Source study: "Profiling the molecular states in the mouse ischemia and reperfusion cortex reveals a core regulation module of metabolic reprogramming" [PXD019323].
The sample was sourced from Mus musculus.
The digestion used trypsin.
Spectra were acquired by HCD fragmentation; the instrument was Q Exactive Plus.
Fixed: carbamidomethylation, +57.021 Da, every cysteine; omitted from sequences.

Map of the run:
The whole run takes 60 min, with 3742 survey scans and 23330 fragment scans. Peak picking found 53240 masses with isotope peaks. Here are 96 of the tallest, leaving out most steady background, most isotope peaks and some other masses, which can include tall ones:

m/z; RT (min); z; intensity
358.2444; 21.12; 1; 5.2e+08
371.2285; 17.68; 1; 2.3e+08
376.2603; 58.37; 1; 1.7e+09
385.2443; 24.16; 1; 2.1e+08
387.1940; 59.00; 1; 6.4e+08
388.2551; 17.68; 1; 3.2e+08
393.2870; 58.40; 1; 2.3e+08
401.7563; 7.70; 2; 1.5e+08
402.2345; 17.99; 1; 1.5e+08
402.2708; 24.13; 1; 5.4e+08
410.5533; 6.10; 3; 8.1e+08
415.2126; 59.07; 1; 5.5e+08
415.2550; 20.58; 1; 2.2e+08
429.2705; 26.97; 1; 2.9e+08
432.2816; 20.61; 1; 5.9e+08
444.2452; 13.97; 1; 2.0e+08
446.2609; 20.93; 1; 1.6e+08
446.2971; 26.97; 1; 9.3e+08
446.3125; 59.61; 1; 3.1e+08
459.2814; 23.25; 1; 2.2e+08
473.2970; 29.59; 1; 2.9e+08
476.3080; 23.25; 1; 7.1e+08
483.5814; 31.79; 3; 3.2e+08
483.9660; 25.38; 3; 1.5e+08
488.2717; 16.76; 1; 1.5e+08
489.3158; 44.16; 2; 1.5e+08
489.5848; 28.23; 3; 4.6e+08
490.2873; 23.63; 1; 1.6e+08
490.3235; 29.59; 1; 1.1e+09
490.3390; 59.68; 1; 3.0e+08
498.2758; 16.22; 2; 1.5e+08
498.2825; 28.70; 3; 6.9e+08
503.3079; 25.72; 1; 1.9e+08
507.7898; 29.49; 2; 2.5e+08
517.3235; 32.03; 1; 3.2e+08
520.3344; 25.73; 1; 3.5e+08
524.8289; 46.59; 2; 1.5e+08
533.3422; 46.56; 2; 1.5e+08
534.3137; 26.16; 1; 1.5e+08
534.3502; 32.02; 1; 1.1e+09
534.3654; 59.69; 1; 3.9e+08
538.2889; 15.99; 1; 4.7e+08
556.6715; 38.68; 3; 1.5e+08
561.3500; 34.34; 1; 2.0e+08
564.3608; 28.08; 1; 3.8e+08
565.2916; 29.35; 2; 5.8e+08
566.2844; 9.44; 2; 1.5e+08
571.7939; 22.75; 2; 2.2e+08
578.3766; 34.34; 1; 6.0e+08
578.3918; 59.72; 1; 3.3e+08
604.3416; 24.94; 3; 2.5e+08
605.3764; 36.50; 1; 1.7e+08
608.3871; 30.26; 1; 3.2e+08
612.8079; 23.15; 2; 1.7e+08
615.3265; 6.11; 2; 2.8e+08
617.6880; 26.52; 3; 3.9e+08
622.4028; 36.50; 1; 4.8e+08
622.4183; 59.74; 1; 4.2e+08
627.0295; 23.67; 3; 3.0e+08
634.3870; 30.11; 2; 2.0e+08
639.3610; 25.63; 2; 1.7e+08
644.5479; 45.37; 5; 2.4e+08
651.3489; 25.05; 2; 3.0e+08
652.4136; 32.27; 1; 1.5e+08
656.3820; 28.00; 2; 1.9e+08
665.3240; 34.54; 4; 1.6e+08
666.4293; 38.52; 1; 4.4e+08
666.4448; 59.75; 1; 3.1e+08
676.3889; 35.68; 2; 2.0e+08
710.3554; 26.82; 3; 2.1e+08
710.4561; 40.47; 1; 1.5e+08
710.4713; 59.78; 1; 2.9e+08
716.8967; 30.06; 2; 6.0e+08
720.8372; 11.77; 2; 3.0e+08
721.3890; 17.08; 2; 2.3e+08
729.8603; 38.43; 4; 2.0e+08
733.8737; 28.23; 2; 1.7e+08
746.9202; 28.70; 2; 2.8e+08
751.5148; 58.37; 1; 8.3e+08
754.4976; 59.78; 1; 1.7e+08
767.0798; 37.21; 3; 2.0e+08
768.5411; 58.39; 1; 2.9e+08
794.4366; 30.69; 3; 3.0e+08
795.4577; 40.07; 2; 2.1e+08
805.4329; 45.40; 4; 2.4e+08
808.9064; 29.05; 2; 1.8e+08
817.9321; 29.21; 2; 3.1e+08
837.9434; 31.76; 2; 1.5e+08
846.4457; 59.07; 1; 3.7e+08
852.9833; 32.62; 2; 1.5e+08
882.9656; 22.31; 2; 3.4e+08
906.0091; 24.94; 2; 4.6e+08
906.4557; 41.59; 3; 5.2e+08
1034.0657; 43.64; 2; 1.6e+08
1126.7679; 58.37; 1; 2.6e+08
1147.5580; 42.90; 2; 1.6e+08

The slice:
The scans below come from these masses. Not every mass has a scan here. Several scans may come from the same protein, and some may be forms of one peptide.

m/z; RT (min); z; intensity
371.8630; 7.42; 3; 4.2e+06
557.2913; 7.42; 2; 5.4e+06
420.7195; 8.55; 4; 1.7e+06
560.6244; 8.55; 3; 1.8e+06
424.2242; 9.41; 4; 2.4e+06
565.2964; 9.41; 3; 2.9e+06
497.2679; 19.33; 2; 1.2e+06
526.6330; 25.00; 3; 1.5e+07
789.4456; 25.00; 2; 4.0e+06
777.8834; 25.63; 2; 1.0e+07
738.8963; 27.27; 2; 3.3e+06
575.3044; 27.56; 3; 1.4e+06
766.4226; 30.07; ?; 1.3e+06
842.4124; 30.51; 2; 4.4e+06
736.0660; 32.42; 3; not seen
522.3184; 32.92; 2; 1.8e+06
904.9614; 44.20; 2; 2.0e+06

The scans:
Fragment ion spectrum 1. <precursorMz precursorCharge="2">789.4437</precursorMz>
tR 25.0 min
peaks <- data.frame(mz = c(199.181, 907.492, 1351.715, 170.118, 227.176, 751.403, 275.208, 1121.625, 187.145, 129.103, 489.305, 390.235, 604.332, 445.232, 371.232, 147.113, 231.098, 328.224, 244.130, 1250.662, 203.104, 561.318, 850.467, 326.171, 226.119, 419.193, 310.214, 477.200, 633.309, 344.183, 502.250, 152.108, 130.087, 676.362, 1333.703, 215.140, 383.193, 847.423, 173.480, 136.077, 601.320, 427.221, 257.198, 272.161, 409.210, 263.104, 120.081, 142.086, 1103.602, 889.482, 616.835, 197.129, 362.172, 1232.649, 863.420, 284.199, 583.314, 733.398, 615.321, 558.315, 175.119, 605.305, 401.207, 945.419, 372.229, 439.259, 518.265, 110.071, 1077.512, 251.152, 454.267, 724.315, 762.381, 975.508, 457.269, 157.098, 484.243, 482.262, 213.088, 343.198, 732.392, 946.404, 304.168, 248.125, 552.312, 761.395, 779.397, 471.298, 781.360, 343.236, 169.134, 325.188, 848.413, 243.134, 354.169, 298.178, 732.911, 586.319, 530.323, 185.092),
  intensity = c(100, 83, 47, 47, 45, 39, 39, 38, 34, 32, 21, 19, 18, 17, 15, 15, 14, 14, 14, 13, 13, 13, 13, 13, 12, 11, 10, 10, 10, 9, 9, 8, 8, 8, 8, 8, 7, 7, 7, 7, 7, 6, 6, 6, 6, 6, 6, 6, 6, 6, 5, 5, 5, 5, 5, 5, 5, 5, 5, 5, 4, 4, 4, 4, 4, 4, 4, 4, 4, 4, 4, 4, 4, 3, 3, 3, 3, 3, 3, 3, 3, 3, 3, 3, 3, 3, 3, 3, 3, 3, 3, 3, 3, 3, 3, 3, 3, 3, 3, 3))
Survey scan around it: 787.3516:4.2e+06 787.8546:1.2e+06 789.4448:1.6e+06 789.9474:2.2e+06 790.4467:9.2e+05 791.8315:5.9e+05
Match: IITEK(hib)GVFDVDKK, good
Protein: Succinyl-CoA:3-ketoacid coenzyme A transferase 1, mitochondrial (Oxct1, Q9D0K2)
Ion assignments: a2 (199.18); y8 (907.49); y11 (1351.72); b2 (227.18); y6 (751.40); y2 (275.21); y9 (1121.63); IT-CO internal (187.15); y1-H2O (129.10); y4 (489.31); y3 (390.24); y5 (604.33); TEK(hib) internal (445.23); K(hib)GV internal (371.23); y1 (147.11); TE internal (231.10); b3 (328.22); DK internal (244.13); y10 (1250.66); TE-CO internal (203.10); y9(2+) (561.32); y7 (850.47); EK(hib)-H2O internal (326.17); GVFD internal (419.19); b3-H2O (310.21); FDVD internal (477.20); EK(hib) internal (344.18); TEK(hib)G internal (502.25); y1-NH3 (130.09); y11(2+) (676.36); y11-H2O (1333.70); IT internal (215.14); EK(hib)G-H2O internal (383.19); TEK(hib)-H2O internal (427.22); y2-H2O (257.20); K(hib)G internal (272.16); FD internal (263.10); imm. F (120.08); y8-H2O (889.48); y10-H2O(2+) (616.84); IT-H2O internal (197.13); VFD internal (362.17); y10-H2O (1232.65); ITEK(hib) internal (558.32); EK(hib)G internal (401.21); y3-H2O (372.23); b4-H2O (439.26); b4 (457.27); GV internal (157.10); TE-H2O internal (213.09); VDK internal (343.20); GVF internal (304.17); y9-H2O(2+) (552.31); y4-H2O (471.30); y12(2+) (732.91); y5-H2O (586.32)

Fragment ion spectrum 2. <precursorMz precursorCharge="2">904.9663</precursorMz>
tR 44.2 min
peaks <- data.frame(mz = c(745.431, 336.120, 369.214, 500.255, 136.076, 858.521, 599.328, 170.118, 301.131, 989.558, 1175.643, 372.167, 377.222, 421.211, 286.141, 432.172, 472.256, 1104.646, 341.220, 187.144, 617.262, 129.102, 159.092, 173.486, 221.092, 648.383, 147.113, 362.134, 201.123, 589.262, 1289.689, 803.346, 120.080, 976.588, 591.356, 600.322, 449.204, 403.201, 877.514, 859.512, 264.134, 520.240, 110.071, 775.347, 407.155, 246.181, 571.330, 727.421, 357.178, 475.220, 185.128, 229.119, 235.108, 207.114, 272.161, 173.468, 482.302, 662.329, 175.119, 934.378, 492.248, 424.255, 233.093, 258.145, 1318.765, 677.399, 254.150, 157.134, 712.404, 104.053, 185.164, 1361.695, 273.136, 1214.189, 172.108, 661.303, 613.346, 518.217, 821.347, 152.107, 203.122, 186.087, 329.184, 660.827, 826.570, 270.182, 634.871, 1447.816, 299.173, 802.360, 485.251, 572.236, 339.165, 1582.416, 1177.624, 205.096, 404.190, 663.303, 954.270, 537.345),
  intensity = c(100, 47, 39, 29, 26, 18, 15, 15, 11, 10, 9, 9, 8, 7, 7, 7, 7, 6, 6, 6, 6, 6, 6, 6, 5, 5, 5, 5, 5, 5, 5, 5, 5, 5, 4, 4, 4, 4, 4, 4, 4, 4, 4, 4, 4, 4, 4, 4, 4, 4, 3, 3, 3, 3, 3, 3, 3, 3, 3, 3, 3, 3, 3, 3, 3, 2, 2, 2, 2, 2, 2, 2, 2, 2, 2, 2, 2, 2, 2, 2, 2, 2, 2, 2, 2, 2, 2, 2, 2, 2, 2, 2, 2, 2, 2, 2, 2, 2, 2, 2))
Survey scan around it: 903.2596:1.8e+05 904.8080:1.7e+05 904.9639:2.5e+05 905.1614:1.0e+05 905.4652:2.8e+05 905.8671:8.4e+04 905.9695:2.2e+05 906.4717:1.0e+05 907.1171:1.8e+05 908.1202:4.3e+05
Match: YGDLANWMIPGK(hib)MVK, good
Protein: Succinyl-CoA:3-ketoacid coenzyme A transferase 1, mitochondrial (Oxct1, Q9D0K2)
Ion assignments: y6 (745.43); b3 (336.12); PGK(hib) internal (369.21); PGK(hib)M internal (500.26); imm. Y (136.08); y7 (858.52); PGK(hib)MV internal (599.33); NW internal (301.13); y8 (989.56); y9 (1175.64); ANW internal (372.17); y3 (377.22); a4 (421.21); GDL internal (286.14); NWM internal (432.17); b6-NH3 (617.26); y1-H2O (129.10); imm. W (159.09); b2 (221.09); y5 (648.38); y1 (147.11); DL-CO internal (201.12); y10 (1289.69); b7-NH3 (803.35); y4 (591.36); b4 (449.20); GK(hib)M internal (403.20); b5 (520.24); y2 (246.18); GDLA internal (357.18); LA internal (185.13); DL internal (229.12); GK(hib) internal (272.16); IPGK(hib) internal (482.30); b8-NH3 (934.38); a5 (492.25); LA-CO internal (157.13); imm. M (104.05); NW-CO internal (273.14); AN internal (186.09); LAN internal (299.17); b7-H2O (802.36); LANW internal (485.25)

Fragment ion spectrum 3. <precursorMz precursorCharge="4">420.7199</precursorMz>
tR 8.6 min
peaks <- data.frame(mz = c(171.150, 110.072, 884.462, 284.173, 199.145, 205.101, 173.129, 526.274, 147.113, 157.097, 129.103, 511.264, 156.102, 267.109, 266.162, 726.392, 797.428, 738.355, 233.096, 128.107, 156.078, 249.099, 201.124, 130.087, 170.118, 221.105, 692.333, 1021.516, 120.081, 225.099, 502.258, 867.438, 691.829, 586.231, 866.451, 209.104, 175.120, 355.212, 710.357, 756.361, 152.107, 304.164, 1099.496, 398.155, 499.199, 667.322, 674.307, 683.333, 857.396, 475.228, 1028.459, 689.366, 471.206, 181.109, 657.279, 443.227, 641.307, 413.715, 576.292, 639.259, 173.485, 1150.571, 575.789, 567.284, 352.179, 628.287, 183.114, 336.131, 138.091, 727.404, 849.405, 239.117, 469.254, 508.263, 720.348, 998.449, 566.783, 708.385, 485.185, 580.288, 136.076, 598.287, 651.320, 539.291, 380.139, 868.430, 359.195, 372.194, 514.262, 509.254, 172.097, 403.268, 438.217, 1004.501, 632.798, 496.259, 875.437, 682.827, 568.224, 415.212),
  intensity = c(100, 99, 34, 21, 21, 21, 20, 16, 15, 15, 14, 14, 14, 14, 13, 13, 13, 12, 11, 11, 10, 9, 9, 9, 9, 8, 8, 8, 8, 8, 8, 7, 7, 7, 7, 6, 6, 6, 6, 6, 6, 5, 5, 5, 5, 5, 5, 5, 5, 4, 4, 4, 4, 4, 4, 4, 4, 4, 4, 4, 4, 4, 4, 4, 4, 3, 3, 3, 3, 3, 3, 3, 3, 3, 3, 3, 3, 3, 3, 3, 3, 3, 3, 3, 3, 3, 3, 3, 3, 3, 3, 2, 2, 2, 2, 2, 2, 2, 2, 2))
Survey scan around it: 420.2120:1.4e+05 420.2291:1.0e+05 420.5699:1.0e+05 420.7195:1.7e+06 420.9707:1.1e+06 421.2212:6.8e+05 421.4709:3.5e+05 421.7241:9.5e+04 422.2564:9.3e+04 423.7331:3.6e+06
Match: VVVTMEHSAK(lac)GNAHK, good
Protein: Succinyl-CoA:3-ketoacid coenzyme A transferase 1, mitochondrial (Oxct1, Q9D0K2)
Ion assignments: a2 (171.15); imm. H (110.07); y8 (884.46); y2 (284.17); b2 (199.15); TM-CO internal (205.10); VT-CO internal (173.13); y5 (526.27); y1 (147.11); y1-H2O (129.10); y9(2+) (511.26); EH internal (267.11); y2-H2O (266.16); y6 (726.39); y7 (797.43); TM internal (233.10); EH-H2O internal (249.10); VT internal (201.12); y1-NH3 (130.09); y12(2+)+i (692.33); y9 (1021.52); HS internal (225.10); y9-H2O(2+) (502.26); y8-NH3 (867.44); y12(2+) (691.83); y8-H2O (866.45); AH internal (209.10); y3 (355.21); TMEH internal (499.20); AH-CO internal (181.11); AK(lac)GN internal (443.23); y11(2+) (641.31); y10(2+)+i (576.29); y10 (1150.57); y10(2+) (575.79); y10-H2O(2+)+i (567.28); VT-H2O internal (183.11); EH-CO internal (239.12); y4 (469.25); y10-H2O(2+) (566.78); MEHS internal (485.19); SAK(lac) internal (359.20); y9-NH3 (1004.50); y11-NH3(2+) (632.80); y12-H2O(2+) (682.83)

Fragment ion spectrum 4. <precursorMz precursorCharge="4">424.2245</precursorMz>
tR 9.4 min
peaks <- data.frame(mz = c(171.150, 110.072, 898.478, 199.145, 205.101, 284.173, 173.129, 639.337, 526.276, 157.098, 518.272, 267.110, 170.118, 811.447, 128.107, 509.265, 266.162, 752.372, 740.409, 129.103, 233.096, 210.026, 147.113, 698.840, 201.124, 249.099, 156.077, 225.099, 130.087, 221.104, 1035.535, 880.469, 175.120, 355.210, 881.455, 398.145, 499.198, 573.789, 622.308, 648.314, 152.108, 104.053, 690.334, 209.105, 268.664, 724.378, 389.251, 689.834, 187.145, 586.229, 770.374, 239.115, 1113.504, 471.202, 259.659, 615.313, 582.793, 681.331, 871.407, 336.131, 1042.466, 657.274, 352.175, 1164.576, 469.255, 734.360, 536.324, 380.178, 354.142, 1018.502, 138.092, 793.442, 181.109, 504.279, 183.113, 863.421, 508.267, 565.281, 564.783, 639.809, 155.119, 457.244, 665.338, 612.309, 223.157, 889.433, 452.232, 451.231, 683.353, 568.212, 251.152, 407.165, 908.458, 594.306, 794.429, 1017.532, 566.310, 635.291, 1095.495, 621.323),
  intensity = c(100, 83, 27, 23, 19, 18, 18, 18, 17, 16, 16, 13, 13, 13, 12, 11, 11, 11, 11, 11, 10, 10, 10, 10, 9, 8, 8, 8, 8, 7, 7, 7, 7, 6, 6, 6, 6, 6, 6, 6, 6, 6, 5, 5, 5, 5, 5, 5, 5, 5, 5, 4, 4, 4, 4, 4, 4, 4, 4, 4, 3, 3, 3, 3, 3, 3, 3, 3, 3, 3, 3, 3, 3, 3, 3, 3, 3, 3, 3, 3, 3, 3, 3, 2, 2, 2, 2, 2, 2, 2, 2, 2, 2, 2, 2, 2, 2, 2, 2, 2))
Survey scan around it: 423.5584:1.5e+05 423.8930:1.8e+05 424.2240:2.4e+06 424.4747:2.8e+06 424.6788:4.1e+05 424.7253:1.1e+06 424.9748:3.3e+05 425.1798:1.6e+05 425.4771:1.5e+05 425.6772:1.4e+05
Compared with scan 3, the neutral mass is about 14.02 Da heavier. Recurring here: that scan's b2, y1, y2, y3, y4 and y5. Moved by the same mass, divided by the ion's charge: scan 3's y6 to 740.41, y7 to 811.45, y8 to 898.48, y9 to 1035.54, y9(2+) to 518.27.
Match: VVVTMEHSAK(hib)GNAHK, good
Protein: Succinyl-CoA:3-ketoacid coenzyme A transferase 1, mitochondrial (Oxct1, Q9D0K2)
Ion assignments: a2 (171.15); imm. H (110.07); y8 (898.48); b2 (199.15); TM-CO internal (205.10); y2 (284.17); VT-CO internal (173.13); y5 (526.28); y9(2+) (518.27); EH internal (267.11); y7 (811.45); y9-H2O(2+) (509.27); y2-H2O (266.16); y6 (740.41); y1-H2O (129.10); TM internal (233.10); y1 (147.11); y12(2+) (698.84); VT internal (201.12); EH-H2O internal (249.10); HS internal (225.10); y1-NH3 (130.09); y9 (1035.54); y8-H2O (880.47); y3 (355.21); y8-NH3 (881.46); TMEH internal (499.20); y10-H2O(2+) (573.79); y11(2+) (648.31); imm. M (104.05); y12-H2O(2+)+i (690.33); AH internal (209.11); y12-H2O(2+) (689.83); EH-CO internal (239.12); y10(2+) (582.79); EHS-H2O internal (336.13); y10 (1164.58); y4 (469.26); EHS internal (354.14); y9-NH3 (1018.50); AH-CO internal (181.11); VT-H2O internal (183.11); AK(hib)GN internal (457.24); y4-NH3 (452.23); y9-H2O (1017.53)

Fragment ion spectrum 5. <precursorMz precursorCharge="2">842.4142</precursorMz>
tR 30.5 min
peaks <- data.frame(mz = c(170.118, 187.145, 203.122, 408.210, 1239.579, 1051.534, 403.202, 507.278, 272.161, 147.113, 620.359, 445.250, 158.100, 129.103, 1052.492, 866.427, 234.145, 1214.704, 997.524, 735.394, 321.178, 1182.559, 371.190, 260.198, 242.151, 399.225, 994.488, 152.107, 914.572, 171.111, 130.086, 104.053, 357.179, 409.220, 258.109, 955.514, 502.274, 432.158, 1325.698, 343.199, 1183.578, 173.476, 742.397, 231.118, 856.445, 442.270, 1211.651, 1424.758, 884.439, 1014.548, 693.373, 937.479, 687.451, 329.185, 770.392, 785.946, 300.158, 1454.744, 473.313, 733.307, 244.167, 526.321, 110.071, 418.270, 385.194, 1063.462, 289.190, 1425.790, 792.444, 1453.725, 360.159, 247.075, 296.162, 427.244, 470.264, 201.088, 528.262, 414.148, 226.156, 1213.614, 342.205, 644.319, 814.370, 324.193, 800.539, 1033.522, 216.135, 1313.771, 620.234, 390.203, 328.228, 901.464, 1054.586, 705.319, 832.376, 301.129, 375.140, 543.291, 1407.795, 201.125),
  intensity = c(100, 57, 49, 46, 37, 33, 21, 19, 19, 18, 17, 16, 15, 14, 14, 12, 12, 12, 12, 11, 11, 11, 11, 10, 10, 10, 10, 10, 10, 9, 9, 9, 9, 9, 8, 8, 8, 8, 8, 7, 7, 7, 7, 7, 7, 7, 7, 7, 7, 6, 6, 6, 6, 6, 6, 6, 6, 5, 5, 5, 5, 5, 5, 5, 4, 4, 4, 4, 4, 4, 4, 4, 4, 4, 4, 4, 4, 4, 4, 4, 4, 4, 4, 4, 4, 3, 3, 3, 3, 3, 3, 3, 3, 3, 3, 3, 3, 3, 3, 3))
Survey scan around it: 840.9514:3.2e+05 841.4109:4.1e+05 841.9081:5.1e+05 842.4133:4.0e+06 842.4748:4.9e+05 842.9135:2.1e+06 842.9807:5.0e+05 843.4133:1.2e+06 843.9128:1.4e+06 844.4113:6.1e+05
Match: MVK(hib)GMGGAMDLVSSSK, good
Protein: Succinyl-CoA:3-ketoacid coenzyme A transferase 1, mitochondrial (Oxct1, Q9D0K2)
Ion assignments: a2 (203.12); y4 (408.21); y13 (1239.58); K(hib)GM internal (403.20); y5 (507.28); y1 (147.11); y6 (620.36); b3 (445.25); y1-H2O (129.10); y8 (866.43); y2 (234.15); y7 (735.39); y3 (321.18); y12 (1182.56); y10 (994.49); y1-NH3 (130.09); imm. M (104.05); b4 (502.27); b2 (231.12); y9 (937.48); y14 (1453.73); MDL internal (360.16); b3-H2O (427.24); y2-H2O (216.14); y4-H2O (390.20)

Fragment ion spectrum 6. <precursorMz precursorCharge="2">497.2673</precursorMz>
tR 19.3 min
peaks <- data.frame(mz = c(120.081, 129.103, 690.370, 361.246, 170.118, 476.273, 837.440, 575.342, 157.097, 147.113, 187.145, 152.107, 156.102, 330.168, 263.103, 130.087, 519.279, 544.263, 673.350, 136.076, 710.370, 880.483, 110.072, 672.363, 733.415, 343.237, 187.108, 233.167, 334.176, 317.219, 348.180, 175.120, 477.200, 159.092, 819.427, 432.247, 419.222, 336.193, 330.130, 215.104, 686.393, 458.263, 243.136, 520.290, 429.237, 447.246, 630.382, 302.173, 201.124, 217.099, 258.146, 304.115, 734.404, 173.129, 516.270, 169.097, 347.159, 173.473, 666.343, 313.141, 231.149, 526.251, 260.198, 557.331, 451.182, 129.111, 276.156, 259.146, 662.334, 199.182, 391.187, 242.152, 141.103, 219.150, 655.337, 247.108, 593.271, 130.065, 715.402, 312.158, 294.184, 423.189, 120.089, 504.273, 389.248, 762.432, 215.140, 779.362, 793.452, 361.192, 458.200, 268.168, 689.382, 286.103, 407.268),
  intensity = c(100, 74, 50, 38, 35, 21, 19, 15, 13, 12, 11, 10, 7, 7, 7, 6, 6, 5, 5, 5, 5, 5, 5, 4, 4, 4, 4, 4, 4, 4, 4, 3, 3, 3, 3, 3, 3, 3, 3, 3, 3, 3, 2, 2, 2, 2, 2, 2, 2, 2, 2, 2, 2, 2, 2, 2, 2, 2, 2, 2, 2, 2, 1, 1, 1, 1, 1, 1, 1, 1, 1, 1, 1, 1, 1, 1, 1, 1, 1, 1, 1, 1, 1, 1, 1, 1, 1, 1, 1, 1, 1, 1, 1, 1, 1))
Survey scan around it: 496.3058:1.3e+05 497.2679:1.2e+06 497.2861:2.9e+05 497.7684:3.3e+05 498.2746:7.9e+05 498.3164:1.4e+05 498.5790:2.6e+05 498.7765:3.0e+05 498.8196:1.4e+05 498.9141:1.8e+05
Match: GVFDVDK(hib)K, good
Protein: Succinyl-CoA:3-ketoacid coenzyme A transferase 1, mitochondrial (Oxct1, Q9D0K2)
Ion assignments: imm. F (120.08); a2 (129.10); y5 (690.37); y2 (361.25); y3 (476.27); y6 (837.44); y4 (575.34); b2 (157.10); y1 (147.11); DK(hib) internal (330.17); FD internal (263.10); y1-NH3 (130.09); DVDK(hib) internal (544.26); y5-H2O (672.36); y2-H2O (343.24); DV-CO internal (187.11); FDVD internal (477.20); y6-H2O (819.43); y6(2+) (419.22); DVD internal (330.13); DV internal (215.10); y3-H2O (458.26); VDK(hib) internal (429.24); DK(hib)-CO internal (302.17); y4-H2O (557.33)

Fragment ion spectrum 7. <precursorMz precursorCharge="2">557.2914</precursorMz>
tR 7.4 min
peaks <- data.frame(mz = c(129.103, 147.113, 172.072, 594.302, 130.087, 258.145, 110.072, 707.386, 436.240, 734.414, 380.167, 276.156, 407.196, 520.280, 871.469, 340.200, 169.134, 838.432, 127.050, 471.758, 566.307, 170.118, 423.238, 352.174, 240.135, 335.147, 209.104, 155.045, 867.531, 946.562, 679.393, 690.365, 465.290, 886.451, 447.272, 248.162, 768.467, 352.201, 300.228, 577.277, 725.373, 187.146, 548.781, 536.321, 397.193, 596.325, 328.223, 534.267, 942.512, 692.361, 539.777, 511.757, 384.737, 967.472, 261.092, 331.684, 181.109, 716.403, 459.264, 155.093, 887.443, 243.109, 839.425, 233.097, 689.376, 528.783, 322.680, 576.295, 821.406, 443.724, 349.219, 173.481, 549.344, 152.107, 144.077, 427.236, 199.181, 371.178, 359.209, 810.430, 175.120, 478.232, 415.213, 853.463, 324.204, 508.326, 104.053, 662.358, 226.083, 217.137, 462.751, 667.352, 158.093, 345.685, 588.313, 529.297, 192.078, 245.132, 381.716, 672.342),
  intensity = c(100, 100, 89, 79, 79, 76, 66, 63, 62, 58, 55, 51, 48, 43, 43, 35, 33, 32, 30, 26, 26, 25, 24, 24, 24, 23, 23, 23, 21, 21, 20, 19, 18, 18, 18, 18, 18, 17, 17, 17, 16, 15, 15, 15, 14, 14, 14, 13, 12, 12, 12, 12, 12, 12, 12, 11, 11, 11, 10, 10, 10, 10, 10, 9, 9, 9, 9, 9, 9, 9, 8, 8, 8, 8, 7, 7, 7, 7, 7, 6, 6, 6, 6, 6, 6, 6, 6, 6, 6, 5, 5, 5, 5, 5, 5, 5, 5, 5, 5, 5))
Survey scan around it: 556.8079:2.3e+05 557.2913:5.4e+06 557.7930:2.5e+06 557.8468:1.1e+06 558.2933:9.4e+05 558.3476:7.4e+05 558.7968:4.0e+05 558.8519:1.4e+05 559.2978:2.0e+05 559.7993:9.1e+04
Match: GNAHK(hib)IMEK, good
Protein: Succinyl-CoA:3-ketoacid coenzyme A transferase 1, mitochondrial (Oxct1, Q9D0K2)
Ion assignments: y1-H2O (129.10); y1 (147.11); b2 (172.07); b5 (594.30); y1-NH3 (130.09); y2-H2O (258.15); imm. H (110.07); b6 (707.39); y6(2+) (436.24); y5 (734.41); b4 (380.17); y2 (276.16); y3 (407.20); y4 (520.28); y6 (871.47); b7 (838.43); y7(2+) (471.76); a5 (566.31); AHK(hib) internal (423.24); a4 (352.17); AH internal (209.10); b2-NH3 (155.05); a6 (679.39); b6-NH3 (690.37); HK(hib) internal (352.20); K(hib)I-CO internal (300.23); b5-NH3 (577.28); parent-NH3(2+) (548.78); AHK(hib)I internal (536.32); HK(hib)IM internal (596.33); K(hib)I internal (328.22); y7 (942.51); b8 (967.47); ME internal (261.09); AH-CO internal (181.11); y5-H2O (716.40); K(hib)IM internal (459.26); b3 (243.11); ME-CO internal (233.10); b6-H2O (689.38); y8(2+) (528.78); b5-H2O (576.30); b7-NH3 (821.41); a2 (144.08); y6-H2O(2+) (427.24); a7 (810.43); y6-H2O (853.46); HK(hib)-CO internal (324.20); imm. M (104.05); b3-NH3 (226.08); IM-CO internal (217.14); y7-H2O(2+) (462.75); b6-NH3(2+) (345.69); IM internal (245.13)

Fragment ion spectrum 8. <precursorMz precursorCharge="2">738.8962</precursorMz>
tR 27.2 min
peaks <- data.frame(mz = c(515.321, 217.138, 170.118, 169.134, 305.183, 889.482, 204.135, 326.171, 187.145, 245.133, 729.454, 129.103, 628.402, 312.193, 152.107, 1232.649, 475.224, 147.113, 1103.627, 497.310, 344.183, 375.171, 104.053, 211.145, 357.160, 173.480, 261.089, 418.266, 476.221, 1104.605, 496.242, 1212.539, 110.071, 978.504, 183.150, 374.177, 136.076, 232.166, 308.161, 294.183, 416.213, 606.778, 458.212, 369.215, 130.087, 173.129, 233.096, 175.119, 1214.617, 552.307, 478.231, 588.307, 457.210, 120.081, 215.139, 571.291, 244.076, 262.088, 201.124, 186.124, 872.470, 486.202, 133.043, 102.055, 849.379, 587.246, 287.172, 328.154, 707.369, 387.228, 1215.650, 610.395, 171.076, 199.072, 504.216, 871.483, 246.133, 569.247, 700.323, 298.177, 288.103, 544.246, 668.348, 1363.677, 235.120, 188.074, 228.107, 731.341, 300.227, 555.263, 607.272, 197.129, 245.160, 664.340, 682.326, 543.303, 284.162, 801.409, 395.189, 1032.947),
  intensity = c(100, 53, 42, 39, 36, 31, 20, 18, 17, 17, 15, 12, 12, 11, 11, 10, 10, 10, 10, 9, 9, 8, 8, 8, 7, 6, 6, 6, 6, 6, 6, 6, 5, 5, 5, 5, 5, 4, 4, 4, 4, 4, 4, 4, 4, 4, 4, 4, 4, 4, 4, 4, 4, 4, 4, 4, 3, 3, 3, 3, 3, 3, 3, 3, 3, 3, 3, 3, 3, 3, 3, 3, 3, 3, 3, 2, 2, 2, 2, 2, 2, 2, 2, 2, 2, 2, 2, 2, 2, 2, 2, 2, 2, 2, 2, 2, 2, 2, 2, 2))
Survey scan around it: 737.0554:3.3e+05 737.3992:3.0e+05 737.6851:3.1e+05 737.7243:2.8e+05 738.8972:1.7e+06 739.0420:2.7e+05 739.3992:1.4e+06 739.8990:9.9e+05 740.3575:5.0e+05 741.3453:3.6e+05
Match: IMEK(hib)CTLPLTGK, good
Protein: Succinyl-CoA:3-ketoacid coenzyme A transferase 1, mitochondrial (Oxct1, Q9D0K2)
Ion assignments: y5 (515.32); a2 (217.14); y3 (305.18); y8 (889.48); y2 (204.14); EK(hib)-H2O internal (326.17); TL-CO internal (187.15); b2 (245.13); y7 (729.45); y1-H2O (129.10); y6 (628.40); TLP internal (312.19); y10 (1232.65); MEK(hib) internal (475.22); y1 (147.11); y9 (1103.63); y5-H2O (497.31); EK(hib) internal (344.18); K(hib)C internal (375.17); imm. M (104.05); LP internal (211.15); ME internal (261.09); y4 (418.27); K(hib)CT internal (476.22); LP-CO internal (183.15); b3 (374.18); TLP-H2O internal (294.18); PLTG internal (369.22); y1-NH3 (130.09); ME-CO internal (233.10); y9(2+) (552.31); b4 (588.31); MEK(hib)-H2O internal (457.21); TL internal (215.14); CT-H2O internal (244.08); CT internal (262.09); y2-H2O (186.12); y8-NH3 (872.47); EK(hib)C-H2O internal (486.20); imm. C(cam) (133.04); imm. E (102.06); b6 (849.38); y3-H2O (287.17); y10-NH3 (1215.65); y6-H2O (610.40); EK(hib)C internal (504.22); y8-H2O (871.48); y11 (1363.68); TL-H2O internal (197.13); y9-H2O(2+) (543.30)

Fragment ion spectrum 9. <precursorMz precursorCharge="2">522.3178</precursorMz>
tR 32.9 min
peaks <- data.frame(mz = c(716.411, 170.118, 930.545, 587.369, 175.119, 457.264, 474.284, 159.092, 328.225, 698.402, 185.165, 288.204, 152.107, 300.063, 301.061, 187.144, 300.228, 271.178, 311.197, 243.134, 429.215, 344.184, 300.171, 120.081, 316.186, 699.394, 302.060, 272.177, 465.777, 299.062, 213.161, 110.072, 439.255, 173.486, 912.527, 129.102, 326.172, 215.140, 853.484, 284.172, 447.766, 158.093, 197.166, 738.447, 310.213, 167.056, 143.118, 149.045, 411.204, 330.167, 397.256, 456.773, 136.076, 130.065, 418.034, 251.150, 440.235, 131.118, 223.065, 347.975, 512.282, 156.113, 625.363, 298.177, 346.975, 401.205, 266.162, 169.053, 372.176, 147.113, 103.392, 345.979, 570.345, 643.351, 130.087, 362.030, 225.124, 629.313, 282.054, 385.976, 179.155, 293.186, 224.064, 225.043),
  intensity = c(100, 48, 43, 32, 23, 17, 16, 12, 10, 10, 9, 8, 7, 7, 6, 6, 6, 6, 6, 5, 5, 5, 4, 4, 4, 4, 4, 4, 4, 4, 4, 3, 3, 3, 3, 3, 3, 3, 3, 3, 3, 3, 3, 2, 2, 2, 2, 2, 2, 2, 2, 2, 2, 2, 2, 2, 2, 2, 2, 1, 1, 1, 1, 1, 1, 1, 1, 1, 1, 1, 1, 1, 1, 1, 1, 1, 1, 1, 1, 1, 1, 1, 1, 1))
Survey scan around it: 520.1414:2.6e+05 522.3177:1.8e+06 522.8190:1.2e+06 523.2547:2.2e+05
Match: LK(hib)ELWLR, good
Protein: Leucine-rich repeat-containing protein 4C (Lrrc4c, Q8C031)
Ion assignments: y5 (716.41); y6 (930.55); y4 (587.37); y1 (175.12); b3 (457.26); y3 (474.28); imm. W (159.09); b2 (328.23); y5-H2O (698.40); y2 (288.20); a2 (300.23); y2-NH3 (271.18); b2-NH3 (311.20); EL internal (243.13); ELW internal (429.22); K(hib)E internal (344.18); LW internal (300.17); K(hib)E-CO internal (316.19); LW-CO internal (272.18); y6(2+) (465.78); b3-H2O (439.26); y6-H2O (912.53); K(hib)E-H2O internal (326.17); EL-CO internal (215.14); y1-NH3 (158.09); b2-H2O (310.21); ELW-H2O internal (411.20); y6-H2O(2+) (456.77); K(hib)ELW internal (643.35); EL-H2O internal (225.12)

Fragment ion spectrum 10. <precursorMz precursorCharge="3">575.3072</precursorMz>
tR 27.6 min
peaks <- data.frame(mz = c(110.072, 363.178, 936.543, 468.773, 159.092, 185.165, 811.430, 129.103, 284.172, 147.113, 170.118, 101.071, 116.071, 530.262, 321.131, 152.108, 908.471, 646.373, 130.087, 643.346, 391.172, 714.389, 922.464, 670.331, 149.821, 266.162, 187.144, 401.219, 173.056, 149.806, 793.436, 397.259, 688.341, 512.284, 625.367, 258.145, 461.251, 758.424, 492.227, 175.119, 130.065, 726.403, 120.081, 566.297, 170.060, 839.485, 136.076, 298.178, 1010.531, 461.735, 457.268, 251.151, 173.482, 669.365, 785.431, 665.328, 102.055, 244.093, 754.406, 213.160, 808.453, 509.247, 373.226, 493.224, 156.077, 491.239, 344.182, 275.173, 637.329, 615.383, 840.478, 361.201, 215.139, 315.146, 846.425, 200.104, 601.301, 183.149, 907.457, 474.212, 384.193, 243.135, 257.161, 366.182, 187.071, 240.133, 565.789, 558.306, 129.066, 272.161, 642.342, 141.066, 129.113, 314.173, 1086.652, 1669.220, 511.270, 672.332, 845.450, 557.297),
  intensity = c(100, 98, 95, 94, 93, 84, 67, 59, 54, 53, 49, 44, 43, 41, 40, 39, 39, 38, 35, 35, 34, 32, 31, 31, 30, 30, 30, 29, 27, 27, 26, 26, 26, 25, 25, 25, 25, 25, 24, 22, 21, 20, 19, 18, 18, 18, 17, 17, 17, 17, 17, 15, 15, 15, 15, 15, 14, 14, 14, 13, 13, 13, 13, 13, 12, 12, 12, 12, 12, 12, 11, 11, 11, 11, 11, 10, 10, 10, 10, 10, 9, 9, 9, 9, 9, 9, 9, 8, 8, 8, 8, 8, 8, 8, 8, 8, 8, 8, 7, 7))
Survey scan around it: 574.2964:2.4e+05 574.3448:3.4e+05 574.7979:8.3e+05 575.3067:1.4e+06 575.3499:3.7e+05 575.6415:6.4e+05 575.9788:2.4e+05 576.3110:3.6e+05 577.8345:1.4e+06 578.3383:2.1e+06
Match: WK(hib)ELAAQGELDLHK, fair
Protein: Dual specificity calcium/calmodulin-dependent 3',5'-cyclic nucleotide phosphodiesterase 1A (Pde1a, Q61481), if the peptide is right
Ion assignments: imm. H (110.07); imm. W (159.09); y7 (811.43); y1-H2O (129.10); y2 (284.17); y1 (147.11); imm. Q (101.07); b3 (530.26); y1-NH3 (130.09); b4 (643.35); b5 (714.39); y8-NH3 (922.46); y2-H2O (266.16); b2 (401.22); y3 (397.26); y4 (512.28); y5 (625.37); y8-H2O(2+) (461.25); y9 (1010.53); y8-NH3(2+) (461.74); K(hib)EL internal (457.27); b6 (785.43); imm. E (102.06); y6 (754.41); a2 (373.23); b2-NH3 (384.19); ELA internal (314.17)

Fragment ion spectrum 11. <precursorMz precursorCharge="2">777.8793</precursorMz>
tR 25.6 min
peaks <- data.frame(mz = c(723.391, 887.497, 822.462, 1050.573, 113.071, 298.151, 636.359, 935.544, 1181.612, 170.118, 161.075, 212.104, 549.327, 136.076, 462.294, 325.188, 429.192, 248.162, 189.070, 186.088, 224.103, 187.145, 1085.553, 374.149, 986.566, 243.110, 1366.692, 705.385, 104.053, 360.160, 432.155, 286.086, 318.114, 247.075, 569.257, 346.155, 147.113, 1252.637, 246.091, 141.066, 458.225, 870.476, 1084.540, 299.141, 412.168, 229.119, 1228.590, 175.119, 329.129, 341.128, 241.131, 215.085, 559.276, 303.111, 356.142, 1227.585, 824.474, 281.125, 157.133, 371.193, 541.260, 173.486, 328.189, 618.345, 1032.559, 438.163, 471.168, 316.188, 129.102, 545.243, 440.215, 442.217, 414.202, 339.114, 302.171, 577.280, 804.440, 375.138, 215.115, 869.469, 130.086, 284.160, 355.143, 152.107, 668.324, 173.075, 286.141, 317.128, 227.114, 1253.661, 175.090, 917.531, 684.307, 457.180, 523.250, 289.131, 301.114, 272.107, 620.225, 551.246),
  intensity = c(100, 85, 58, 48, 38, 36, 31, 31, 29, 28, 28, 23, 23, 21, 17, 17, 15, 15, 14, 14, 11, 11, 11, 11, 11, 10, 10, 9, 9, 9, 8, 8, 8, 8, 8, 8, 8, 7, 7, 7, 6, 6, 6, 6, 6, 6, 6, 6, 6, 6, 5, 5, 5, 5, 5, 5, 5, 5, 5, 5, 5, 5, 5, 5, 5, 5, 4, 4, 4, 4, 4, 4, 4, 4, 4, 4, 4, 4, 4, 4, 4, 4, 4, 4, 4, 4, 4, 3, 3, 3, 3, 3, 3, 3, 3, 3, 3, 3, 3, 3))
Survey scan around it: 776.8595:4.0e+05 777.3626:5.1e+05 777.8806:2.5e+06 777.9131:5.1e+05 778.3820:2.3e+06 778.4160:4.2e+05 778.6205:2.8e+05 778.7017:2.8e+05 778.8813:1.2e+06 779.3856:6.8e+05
Match: GMGGAMDLVSSSK(hib)TK, good
Protein: Succinyl-CoA:3-ketoacid coenzyme A transferase 1, mitochondrial (Oxct1, Q9D0K2)
Ion assignments: y6 (723.39); y7 (822.46); y9 (1050.57); y5 (636.36); y8 (935.54); y10 (1181.61); a2 (161.08); y4 (549.33); y3 (462.29); y2 (248.16); b2 (189.07); GGA internal (186.09); b5 (374.15); y13 (1366.69); y6-H2O (705.39); imm. M (104.05); MDL internal (360.16); AMD internal (318.11); MD internal (247.08); a5 (346.16); y1 (147.11); y11 (1252.64); b3 (246.09); DL internal (229.12); b4 (303.11); b5-H2O (356.14); DLV internal (328.19); y5-H2O (618.35); y9-H2O (1032.56); K(hib)T internal (316.19); y1-H2O (129.10); SK(hib) internal (302.17); y7-H2O (804.44); y1-NH3 (130.09); SK(hib)-H2O internal (284.16); MGGA internal (317.13); y8-H2O (917.53); b7 (620.23)

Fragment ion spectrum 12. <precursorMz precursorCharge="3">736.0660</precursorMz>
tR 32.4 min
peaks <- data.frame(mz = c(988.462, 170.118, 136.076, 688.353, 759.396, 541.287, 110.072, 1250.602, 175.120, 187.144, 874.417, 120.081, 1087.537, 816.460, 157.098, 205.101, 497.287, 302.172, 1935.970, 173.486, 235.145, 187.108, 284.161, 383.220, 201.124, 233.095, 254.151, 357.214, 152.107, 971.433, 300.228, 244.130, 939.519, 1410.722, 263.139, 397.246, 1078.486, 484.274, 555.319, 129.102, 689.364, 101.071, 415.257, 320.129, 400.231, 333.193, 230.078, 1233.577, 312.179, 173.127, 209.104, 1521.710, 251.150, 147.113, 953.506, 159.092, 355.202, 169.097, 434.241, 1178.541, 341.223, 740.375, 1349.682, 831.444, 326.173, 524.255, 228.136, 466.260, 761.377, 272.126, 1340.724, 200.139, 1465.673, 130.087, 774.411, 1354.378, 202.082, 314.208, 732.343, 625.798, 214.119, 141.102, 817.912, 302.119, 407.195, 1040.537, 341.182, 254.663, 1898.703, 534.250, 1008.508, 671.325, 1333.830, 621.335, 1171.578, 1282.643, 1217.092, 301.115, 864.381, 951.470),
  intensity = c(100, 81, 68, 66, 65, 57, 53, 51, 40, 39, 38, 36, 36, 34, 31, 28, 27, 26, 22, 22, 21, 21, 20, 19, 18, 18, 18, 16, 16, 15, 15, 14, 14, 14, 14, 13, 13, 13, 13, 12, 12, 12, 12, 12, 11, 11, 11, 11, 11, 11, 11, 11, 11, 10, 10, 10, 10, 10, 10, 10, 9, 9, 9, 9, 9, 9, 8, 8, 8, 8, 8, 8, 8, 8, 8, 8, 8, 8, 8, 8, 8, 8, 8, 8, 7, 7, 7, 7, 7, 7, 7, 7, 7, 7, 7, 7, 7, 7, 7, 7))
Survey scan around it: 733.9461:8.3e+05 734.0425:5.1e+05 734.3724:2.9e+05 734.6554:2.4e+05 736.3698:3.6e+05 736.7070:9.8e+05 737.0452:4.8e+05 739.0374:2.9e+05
Match: TMSLILHAADISHPAK(hib)TWK, speculative
Protein: Dual specificity calcium/calmodulin-dependent 3',5'-cyclic nucleotide phosphodiesterase 1A (Pde1a, Q61481), if the peptide is right
Ion assignments: imm. H (110.07); y6 (816.46); a2 (205.10); b2 (233.10); y12 (1410.72); y1-H2O (129.10); b3 (320.13); y2 (333.19); y1 (147.11); y7 (953.51); imm. W (159.09); y3 (434.24); y1-NH3 (130.09); y13(2+) (774.41); b3-H2O (302.12); y8 (1040.54)

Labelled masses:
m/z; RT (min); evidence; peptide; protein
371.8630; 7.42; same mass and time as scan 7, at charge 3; GNAHK(hib)IMEK; Oxct1
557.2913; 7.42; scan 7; GNAHK(hib)IMEK; Oxct1
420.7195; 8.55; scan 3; VVVTMEHSAK(lac)GNAHK; Oxct1
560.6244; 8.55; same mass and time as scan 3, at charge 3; VVVTMEHSAK(lac)GNAHK; Oxct1
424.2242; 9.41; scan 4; VVVTMEHSAK(hib)GNAHK; Oxct1
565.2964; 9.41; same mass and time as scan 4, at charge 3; VVVTMEHSAK(hib)GNAHK; Oxct1
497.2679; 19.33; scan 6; GVFDVDK(hib)K; Oxct1
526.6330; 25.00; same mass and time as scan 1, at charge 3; IITEK(hib)GVFDVDKK; Oxct1
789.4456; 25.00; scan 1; IITEK(hib)GVFDVDKK; Oxct1
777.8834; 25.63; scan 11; GMGGAMDLVSSSK(hib)TK; Oxct1
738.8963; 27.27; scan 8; IMEK(hib)CTLPLTGK; Oxct1
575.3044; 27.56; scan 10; WK(hib)ELAAQGELDLHK (uncertain); Pde1a, if the peptide is right
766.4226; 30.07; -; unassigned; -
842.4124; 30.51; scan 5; MVK(hib)GMGGAMDLVSSSK; Oxct1
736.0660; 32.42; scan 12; TMSLILHAADISHPAK(hib)TWK (only a guess); Pde1a, if the peptide is right
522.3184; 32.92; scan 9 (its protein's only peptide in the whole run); LK(hib)ELWLR; Lrrc4c (rests on one peptide)
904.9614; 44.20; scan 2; YGDLANWMIPGK(hib)MVK; Oxct1

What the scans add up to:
- Scans 1, 2, 3, 4, 5, 6, 7, 8 and 11: 8 peptides of Succinyl-CoA:3-ketoacid coenzyme A transferase 1, mitochondrial (Oxct1, Q9D0K2). These scans cover residues 407-463 and 469-481 of its 520 residues.